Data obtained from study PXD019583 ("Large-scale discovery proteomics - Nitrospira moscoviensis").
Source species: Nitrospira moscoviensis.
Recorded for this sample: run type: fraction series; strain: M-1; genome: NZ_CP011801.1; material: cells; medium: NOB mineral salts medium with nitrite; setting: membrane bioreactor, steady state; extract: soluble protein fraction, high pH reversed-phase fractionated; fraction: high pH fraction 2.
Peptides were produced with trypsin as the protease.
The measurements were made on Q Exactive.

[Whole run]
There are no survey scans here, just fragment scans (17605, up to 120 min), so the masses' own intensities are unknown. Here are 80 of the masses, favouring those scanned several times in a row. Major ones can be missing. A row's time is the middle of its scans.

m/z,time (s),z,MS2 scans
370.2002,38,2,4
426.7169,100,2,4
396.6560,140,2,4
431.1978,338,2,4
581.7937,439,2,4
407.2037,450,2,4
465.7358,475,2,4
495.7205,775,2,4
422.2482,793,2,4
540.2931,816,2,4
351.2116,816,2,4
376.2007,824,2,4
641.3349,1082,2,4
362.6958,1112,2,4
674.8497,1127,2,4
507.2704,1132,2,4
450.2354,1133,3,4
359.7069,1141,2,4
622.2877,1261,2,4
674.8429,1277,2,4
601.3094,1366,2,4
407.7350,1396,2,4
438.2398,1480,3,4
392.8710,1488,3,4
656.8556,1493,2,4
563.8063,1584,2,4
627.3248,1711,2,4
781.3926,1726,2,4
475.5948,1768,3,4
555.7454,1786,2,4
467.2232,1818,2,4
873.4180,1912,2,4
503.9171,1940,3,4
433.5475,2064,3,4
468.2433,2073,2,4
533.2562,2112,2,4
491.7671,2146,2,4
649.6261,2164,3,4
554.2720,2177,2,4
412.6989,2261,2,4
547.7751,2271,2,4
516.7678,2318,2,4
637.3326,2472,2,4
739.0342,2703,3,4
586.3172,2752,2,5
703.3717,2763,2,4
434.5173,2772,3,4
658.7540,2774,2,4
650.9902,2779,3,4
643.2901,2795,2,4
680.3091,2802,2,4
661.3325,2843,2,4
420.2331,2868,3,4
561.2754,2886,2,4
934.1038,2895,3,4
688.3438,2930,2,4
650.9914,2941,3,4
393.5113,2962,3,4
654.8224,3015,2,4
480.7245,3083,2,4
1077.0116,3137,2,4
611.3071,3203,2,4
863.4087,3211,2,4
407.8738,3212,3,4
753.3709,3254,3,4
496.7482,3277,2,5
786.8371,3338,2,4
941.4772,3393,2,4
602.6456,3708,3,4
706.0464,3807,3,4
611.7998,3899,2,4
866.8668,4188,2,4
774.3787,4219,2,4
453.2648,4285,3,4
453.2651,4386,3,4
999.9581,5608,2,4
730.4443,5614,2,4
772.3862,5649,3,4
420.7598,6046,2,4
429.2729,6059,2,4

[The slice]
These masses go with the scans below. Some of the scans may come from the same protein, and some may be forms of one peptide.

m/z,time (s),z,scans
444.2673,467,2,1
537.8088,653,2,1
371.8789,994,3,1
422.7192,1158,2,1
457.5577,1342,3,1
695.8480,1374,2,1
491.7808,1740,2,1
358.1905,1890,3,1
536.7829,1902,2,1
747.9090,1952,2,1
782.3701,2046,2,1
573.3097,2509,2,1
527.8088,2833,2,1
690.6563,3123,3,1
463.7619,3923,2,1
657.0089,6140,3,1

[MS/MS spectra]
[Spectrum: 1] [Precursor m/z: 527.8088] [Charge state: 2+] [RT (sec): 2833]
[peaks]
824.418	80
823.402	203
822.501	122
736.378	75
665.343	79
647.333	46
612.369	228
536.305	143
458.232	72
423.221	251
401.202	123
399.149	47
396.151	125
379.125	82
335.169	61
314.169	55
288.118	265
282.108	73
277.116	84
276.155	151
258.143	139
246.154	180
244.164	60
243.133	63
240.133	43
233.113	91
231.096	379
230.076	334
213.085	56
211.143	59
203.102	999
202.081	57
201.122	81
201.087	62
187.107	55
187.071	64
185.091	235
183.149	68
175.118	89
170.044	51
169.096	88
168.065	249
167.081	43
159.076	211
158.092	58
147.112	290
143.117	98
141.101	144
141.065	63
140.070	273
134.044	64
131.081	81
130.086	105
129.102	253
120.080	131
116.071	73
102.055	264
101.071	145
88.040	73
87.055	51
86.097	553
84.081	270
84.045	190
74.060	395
Putative peptide: KALEVAPLVD (confidence 0.90)
Assigned peaks: {"134.044": "y1", "233.113": "y2", "612.369": "b6", "822.501": "b8", "84.045": "Imm-E-H2O", "84.081": "Imm-K-NH3", "86.097": "Imm-L/I", "88.040": "Imm-D", "102.055": "Imm-E"}

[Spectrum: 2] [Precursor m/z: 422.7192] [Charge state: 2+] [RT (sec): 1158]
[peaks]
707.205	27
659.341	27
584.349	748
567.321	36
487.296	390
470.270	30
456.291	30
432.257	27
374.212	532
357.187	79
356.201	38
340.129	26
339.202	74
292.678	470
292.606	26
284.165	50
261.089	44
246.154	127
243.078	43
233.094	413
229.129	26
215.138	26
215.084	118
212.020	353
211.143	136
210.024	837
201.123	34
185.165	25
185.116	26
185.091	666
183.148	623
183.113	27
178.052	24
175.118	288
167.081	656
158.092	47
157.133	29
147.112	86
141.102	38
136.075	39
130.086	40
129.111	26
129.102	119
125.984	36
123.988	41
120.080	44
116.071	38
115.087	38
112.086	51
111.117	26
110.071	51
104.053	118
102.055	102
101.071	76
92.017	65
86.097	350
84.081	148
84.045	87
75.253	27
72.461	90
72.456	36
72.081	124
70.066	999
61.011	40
Putative peptide: EMPIQAR (confidence 0.99)
Assigned peaks: {"175.118": "y1", "246.154": "y2", "374.212": "y3", "487.296": "y4", "584.349": "y5", "292.678": "y5²⁺", "261.089": "b2", "158.092": "y1-NH3", "229.129": "y2-NH3", "356.201": "y3-H2O", "357.187": "y3-NH3", "470.270": "y4-NH3", "567.321": "y5-NH3", "284.165": "y5-NH3²⁺", "243.078": "b2-H2O", "340.129": "b3-H2O", "102.055": "a1", "233.094": "a2", "183.148": "internal PI-CO", "211.143": "internal PI", "339.202": "internal PIQ", "70.066": "Imm-P", "84.045": "Imm-E-H2O", "86.097": "Imm-L/I", "101.071": "Imm-Q", "104.053": "Imm-M", "112.086": "Imm-R-NH3"}

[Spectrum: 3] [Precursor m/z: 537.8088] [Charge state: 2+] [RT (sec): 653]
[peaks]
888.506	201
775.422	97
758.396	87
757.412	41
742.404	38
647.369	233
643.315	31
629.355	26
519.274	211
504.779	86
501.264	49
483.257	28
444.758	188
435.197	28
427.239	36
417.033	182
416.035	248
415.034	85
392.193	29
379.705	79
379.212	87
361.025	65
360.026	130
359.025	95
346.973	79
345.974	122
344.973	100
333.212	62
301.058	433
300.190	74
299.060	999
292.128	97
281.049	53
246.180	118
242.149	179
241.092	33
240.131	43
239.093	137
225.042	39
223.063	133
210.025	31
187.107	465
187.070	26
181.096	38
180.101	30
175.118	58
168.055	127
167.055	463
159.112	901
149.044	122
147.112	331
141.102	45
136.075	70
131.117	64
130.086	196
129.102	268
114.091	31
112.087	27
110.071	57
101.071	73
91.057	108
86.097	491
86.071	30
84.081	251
Putative peptide: SVLQKGESVK (confidence 0.99)
Assigned peaks: {"147.112": "y1", "246.180": "y2", "333.212": "y3", "519.274": "y5", "647.369": "y6", "775.422": "y7", "888.506": "y8", "444.758": "y8²⁺", "187.107": "b2", "300.190": "b3", "742.404": "b7", "129.102": "y1-H2O", "130.086": "y1-NH3", "501.264": "y5-H2O", "629.355": "y6-H2O", "757.412": "y7-H2O", "758.396": "y7-NH3", "379.212": "y7-H2O²⁺", "379.705": "y7-NH3²⁺", "159.112": "a2", "187.070": "internal GE", "242.149": "internal LQ", "84.081": "Imm-K-NH3", "86.097": "Imm-L/I", "101.071": "Imm-Q"}

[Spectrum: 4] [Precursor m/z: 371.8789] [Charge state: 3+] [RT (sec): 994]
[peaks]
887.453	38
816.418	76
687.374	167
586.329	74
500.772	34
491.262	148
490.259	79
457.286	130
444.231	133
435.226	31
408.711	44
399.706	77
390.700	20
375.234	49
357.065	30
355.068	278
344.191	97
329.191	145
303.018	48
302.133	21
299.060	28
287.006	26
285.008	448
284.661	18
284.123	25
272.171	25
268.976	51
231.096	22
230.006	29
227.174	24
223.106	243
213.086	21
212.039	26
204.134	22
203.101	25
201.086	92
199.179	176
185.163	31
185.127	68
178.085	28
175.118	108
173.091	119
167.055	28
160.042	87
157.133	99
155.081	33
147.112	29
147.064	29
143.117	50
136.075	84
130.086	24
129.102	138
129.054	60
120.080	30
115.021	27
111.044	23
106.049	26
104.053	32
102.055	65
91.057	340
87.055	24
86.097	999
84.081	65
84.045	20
Putative peptide: LLAETEKGPR (confidence 0.99)
Assigned peaks: {"175.118": "y1", "272.171": "y2", "329.191": "y3", "457.286": "y4", "586.329": "y5", "687.374": "y6", "344.191": "y6²⁺", "816.418": "y7", "408.711": "y7²⁺", "887.453": "y8", "444.231": "y8²⁺", "500.772": "y9²⁺", "227.174": "b2", "284.661": "y5-H2O²⁺", "399.706": "y7-H2O²⁺", "435.226": "y8-H2O²⁺", "199.179": "a2", "155.081": "internal GP", "157.133": "internal LA-CO", "173.091": "internal AE-CO", "185.127": "internal LA", "201.086": "internal AE", "203.101": "internal ET-CO", "213.086": "internal ET-H2O", "231.096": "internal ET", "284.123": "internal AET-H2O", "302.133": "internal AET", "84.045": "Imm-E-H2O", "84.081": "Imm-K-NH3", "86.097": "Imm-L/I", "102.055": "Imm-E"}

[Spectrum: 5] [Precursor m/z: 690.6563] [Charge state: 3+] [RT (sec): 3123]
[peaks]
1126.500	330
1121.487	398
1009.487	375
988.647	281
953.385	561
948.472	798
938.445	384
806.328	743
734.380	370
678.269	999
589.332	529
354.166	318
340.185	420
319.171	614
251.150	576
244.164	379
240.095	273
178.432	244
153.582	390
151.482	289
Putative peptide: LHPLESGVDPAFQEDDGSR isolated at M+1 (confidence 0.90)
Assigned peaks: {"319.171": "y3", "678.269": "y6", "806.328": "y7", "953.385": "y8", "1121.487": "y10", "251.150": "b2", "734.380": "b7", "948.472": "b9", "340.185": "internal PLE"}

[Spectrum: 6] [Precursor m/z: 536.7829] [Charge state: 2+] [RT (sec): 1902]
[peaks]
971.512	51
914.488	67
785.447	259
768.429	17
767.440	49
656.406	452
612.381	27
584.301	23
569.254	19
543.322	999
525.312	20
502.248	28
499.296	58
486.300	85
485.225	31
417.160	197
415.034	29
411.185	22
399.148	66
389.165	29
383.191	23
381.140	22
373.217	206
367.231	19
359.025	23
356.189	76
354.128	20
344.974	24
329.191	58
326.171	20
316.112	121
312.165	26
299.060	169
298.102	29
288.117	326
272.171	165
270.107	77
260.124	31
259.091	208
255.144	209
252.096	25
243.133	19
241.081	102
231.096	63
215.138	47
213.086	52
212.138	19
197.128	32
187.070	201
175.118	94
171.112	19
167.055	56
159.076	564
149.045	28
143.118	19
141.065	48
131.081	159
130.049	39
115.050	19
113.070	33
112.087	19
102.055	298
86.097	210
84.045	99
Putative peptide: TGEEIGITPR (confidence 0.99)
Assigned peaks: {"175.118": "y1", "272.171": "y2", "373.217": "y3", "486.300": "y4", "543.322": "y5", "656.406": "y6", "785.447": "y7", "914.488": "y8", "971.512": "y9", "159.076": "b2", "288.117": "b3", "417.160": "b4", "255.144": "y2-NH3", "356.189": "y3-NH3", "525.312": "y5-H2O", "767.440": "y7-H2O", "141.065": "b2-H2O", "270.107": "b3-H2O", "399.148": "b4-H2O", "569.254": "b6-H2O", "131.081": "a2", "260.124": "a3", "389.165": "a4", "143.118": "internal IG-CO", "171.112": "internal IG", "187.070": "internal GE", "197.128": "internal IT-H2O", "215.138": "internal IT", "231.096": "internal EE-CO", "241.081": "internal EE-H2O", "243.133": "internal EI", "259.091": "internal EE", "298.102": "internal GEE-H2O", "316.112": "internal GEE", "84.045": "Imm-E-H2O", "86.097": "Imm-L/I", "102.055": "Imm-E", "112.087": "Imm-R-NH3"}

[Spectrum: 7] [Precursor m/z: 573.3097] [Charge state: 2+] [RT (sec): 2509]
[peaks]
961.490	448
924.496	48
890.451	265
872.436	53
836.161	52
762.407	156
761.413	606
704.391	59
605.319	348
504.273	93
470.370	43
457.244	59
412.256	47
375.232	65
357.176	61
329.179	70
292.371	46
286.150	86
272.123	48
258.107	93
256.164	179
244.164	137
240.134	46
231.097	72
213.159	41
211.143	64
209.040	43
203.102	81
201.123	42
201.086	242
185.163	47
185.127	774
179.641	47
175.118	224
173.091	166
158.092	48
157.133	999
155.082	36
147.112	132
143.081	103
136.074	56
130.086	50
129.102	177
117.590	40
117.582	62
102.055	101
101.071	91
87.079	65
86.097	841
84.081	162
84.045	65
Putative peptide: ALAEGVTESLR (confidence 0.99)
Assigned peaks: {"175.118": "y1", "375.232": "y3", "504.273": "y4", "605.319": "y5", "704.391": "y6", "761.413": "y7", "890.451": "y8", "961.490": "y9", "185.127": "b2", "256.164": "b3", "158.092": "y1-NH3", "872.436": "y8-H2O", "157.133": "a2", "173.091": "internal AE-CO", "201.086": "internal AE", "201.123": "internal VT", "203.102": "internal TE-CO", "231.097": "internal TE", "258.107": "internal AEG", "357.176": "internal AEGV", "84.045": "Imm-E-H2O", "86.097": "Imm-L/I", "102.055": "Imm-E"}

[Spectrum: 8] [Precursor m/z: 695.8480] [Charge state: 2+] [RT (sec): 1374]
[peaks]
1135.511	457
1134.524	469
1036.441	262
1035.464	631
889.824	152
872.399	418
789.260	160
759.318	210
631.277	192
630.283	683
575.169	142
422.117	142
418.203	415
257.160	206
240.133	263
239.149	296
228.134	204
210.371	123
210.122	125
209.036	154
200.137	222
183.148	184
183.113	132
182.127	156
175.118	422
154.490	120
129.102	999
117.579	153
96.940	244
Putative peptide: KQVYLEPDQDR (confidence 0.99)
Assigned peaks: {"175.118": "y1", "418.203": "y3", "630.283": "y5", "759.318": "y6", "872.399": "y7", "1035.464": "y8", "1134.524": "y9", "257.160": "b2", "239.149": "b2-H2O", "240.133": "b2-NH3", "200.137": "internal QV-CO", "228.134": "internal QV"}

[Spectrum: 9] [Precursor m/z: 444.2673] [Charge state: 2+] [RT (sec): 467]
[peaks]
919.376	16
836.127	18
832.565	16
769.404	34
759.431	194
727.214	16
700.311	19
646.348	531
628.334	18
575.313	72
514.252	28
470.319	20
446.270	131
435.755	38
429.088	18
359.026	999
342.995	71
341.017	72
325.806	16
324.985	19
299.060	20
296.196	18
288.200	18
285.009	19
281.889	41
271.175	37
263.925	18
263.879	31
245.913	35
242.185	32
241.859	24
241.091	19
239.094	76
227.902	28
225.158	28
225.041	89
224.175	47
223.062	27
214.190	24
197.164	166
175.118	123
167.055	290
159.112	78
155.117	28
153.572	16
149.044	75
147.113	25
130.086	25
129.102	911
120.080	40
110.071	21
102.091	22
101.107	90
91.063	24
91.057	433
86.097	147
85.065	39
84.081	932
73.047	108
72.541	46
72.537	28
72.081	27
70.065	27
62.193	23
Putative peptide: KIAEGTIR (confidence 0.99)
Assigned peaks: {"175.118": "y1", "288.200": "y2", "446.270": "y4", "575.313": "y5", "646.348": "y6", "759.431": "y7", "242.185": "b2", "271.175": "y2-NH3", "628.334": "y6-H2O", "224.175": "b2-H2O", "225.158": "b2-NH3", "296.196": "b3-NH3", "101.107": "a1", "214.190": "a2", "435.755": "prec-NH3²⁺", "84.081": "Imm-K-NH3", "86.097": "Imm-L/I"}

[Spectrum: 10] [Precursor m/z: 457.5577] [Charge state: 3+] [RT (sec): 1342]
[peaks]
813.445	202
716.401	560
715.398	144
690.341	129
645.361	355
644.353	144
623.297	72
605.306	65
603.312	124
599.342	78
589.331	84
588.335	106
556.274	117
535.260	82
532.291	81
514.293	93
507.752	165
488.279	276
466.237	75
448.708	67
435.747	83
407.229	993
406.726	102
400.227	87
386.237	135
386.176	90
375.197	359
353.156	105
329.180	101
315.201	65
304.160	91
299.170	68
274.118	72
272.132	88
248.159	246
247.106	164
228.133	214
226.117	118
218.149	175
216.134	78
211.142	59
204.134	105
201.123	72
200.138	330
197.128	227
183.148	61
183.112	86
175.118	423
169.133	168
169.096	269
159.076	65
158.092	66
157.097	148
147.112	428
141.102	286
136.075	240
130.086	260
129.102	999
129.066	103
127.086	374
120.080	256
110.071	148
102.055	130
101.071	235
Putative peptide: ASHGLSQSDLAER (confidence 0.99)
Assigned peaks: {"175.118": "y1", "304.160": "y2", "375.197": "y3", "488.279": "y4", "603.312": "y5", "690.341": "y6", "159.076": "b2", "353.156": "b4", "466.237": "b5", "158.092": "y1-NH3", "535.260": "b6-H2O", "101.071": "Imm-Q", "102.055": "Imm-E", "110.071": "Imm-H"}

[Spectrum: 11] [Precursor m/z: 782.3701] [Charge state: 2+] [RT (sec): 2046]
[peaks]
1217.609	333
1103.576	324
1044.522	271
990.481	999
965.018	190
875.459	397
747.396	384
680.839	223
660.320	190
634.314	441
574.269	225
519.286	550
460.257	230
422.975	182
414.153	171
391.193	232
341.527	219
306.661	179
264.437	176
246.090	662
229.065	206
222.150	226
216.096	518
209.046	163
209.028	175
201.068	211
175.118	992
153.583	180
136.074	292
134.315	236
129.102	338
Putative peptide: MNTNIDQIDKTDR (confidence 0.99)
Assigned peaks: {"175.118": "y1", "391.193": "y3", "519.286": "y4", "634.314": "y5", "747.396": "y6", "875.459": "y7", "990.481": "y8", "1103.576": "y9", "1217.609": "y10", "246.090": "b2", "574.269": "b5", "229.065": "b2-NH3", "216.096": "internal NT"}

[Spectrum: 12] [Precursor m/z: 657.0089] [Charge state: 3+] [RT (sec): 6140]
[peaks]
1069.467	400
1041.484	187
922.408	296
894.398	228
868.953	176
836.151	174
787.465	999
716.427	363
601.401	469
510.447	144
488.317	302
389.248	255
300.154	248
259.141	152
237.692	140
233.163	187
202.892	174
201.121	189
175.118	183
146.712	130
Putative peptide: MTGREEFAFLADLVLTR (confidence 0.99)
Assigned peaks: {"175.118": "y1", "389.248": "y3", "488.317": "y4", "601.401": "y5", "716.427": "y6", "787.465": "y7", "922.408": "b8", "1069.467": "b9", "259.141": "y2-NH3", "1041.484": "a9", "300.154": "internal LAD"}

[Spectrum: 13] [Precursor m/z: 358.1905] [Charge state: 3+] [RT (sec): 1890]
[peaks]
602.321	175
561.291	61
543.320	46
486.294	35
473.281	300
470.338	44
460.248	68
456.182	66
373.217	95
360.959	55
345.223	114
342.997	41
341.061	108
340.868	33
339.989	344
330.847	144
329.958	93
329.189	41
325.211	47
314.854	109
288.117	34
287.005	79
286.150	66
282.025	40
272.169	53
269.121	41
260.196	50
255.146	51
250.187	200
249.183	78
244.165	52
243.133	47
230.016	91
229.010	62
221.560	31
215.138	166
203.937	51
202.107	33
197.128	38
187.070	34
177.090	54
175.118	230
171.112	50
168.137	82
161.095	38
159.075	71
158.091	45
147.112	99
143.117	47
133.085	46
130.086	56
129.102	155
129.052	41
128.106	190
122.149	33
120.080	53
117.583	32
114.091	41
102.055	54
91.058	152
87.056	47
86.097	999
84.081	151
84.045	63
The same neutral mass as scan 6, at another charge and at about the same time. The peaks in common include scan 6's b2, b3, y1, y2, y3, y4 and y5.
Putative peptide: TGEEIGITPR (confidence 0.99)
Assigned peaks: {"175.118": "y1", "272.169": "y2", "373.217": "y3", "486.294": "y4", "543.320": "y5", "159.075": "b2", "288.117": "b3", "158.091": "y1-NH3", "255.146": "y2-NH3", "84.045": "Imm-E-H2O", "86.097": "Imm-L/I", "102.055": "Imm-E"}

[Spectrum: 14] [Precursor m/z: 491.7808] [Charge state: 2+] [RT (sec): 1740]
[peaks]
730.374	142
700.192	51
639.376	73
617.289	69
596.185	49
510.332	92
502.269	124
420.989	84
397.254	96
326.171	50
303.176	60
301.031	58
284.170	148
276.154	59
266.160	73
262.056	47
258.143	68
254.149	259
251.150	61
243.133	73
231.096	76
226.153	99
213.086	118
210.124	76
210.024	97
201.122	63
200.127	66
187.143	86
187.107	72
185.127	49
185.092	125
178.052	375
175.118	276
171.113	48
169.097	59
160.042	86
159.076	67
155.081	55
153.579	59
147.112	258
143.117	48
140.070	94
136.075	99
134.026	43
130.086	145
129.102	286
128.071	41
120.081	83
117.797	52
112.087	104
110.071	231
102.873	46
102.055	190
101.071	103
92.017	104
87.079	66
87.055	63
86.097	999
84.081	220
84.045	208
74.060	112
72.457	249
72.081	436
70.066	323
Putative peptide: ETLEILHK (confidence 0.99)
Assigned peaks: {"147.112": "y1", "284.170": "y2", "397.254": "y3", "510.332": "y4", "639.376": "y5", "231.096": "b2", "129.102": "y1-H2O", "130.086": "y1-NH3", "266.160": "y2-H2O", "213.086": "b2-H2O", "326.171": "b3-H2O", "102.055": "a1", "74.060": "Imm-T", "84.045": "Imm-E-H2O", "84.081": "Imm-K-NH3", "86.097": "Imm-L/I", "110.071": "Imm-H"}

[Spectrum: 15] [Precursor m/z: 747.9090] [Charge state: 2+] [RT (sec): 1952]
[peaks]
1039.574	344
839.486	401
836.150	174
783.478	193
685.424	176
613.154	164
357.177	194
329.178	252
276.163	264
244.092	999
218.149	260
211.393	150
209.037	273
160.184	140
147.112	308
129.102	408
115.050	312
Putative peptide: GGEIVAEGPPKEIAK (confidence 0.99)
Assigned peaks: {"147.112": "y1", "218.149": "y2", "685.424": "y6", "839.486": "y8", "1039.574": "y10", "115.050": "b2", "244.092": "b3", "357.177": "b4", "129.102": "y1-H2O", "329.178": "a4"}

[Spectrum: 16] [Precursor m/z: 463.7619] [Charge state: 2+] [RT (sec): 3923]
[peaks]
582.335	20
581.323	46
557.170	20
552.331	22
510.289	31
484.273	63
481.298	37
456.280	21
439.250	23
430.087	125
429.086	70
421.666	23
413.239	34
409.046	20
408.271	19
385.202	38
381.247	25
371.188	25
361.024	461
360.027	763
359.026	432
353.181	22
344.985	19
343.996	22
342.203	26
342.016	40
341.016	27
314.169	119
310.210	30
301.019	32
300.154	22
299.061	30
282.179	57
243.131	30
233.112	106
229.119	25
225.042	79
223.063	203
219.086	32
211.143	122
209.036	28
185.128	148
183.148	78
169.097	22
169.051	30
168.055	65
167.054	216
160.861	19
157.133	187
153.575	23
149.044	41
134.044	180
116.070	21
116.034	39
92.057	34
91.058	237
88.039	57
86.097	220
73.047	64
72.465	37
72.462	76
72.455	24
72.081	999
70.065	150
Against scan 1, this peptide measures about 128.09 Da lighter. Recurring here: scan 1's y1 and y2. Shifted by that mass: scan 1's b6 to 484.273 (b5 here).
Putative peptide: ALEVAPLVD (confidence 0.99)
Assigned peaks: {"134.044": "y1", "233.112": "y2", "185.128": "b2", "314.169": "b3", "413.239": "b4", "484.273": "b5", "581.323": "b6", "116.034": "y1-H2O", "157.133": "a2", "456.280": "a5", "282.179": "internal APL", "300.154": "internal EVA", "310.210": "internal PLV", "342.203": "internal LEV", "381.247": "internal VAPL", "70.065": "Imm-P", "72.081": "Imm-V", "86.097": "Imm-L/I", "88.039": "Imm-D"}

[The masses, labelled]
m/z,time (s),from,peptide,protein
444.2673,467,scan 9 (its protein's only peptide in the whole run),KIAEGTIR,nudF (rests on one peptide)
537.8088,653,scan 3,SVLQKGESVK,ihfA
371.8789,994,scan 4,LLAETEKGPR,Uncharacterized protein (A0A0K2G7J4)
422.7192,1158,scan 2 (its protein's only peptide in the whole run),EMPIQAR,"Putative HTH-type transcriptional regulator, rrf2 family (A0A0K2G719) (rests on one peptide)"
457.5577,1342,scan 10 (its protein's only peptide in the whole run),ASHGLSQSDLAER,Putative Transcriptional regulator ModE (A0A0K2GAI8) (rests on one peptide)
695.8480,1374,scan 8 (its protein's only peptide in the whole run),KQVYLEPDQDR,Predicted DNA-binding protein ribbon-helix-helix domain-containing protein (A0A0K2GES8) (rests on one peptide)
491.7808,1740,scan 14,ETLEILHK,uvrA
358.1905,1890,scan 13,TGEEIGITPR,ihfA
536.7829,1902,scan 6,TGEEIGITPR,ihfA
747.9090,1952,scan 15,GGEIVAEGPPKEIAK,uvrA
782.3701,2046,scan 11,MNTNIDQIDKTDR,Response regulatory domain-containing protein (A0A0K2G929)
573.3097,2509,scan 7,ALAEGVTESLR,DNA 3'-5' helicase (A0A0K2GCJ6)
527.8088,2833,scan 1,KALEVAPLVD,Uncharacterized protein (A0A0K2GCD0)
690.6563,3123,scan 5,LHPLESGVDPAFQEDDGSR isolated at M+1,DNA 3'-5' helicase (A0A0K2GCJ6)
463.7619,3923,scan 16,ALEVAPLVD,Uncharacterized protein (A0A0K2GCD0)
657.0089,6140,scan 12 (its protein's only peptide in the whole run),MTGREEFAFLADLVLTR,"Putative Peptidase U62, TldE-like (A0A0K2GJR6) (rests on one peptide)"

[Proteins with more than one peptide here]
- Scans 1 and 16: 2 peptides of Uncharacterized protein (NITMOv2_2092, A0A0K2GCD0). These scans cover residues 119-128 of its 128 residues.
- Scans 3, 6 and 13: 2 peptides of Integration host factor subunit alpha (ihfA, A0A0K2GJN3). These scans cover residues 34-43 and 65-74 of its 91 residues.
- Scans 5 and 7: 2 peptides of DNA 3'-5' helicase (NITMOv2_2264, A0A0K2GCJ6). These scans cover residues 142-160 and 1002-1012 of its 1123 residues.
- Scans 14 and 15: 2 peptides of UvrABC system protein A (uvrA, A0A0K2G7P1). These scans cover residues 668-675 and 806-820 of its 836 residues.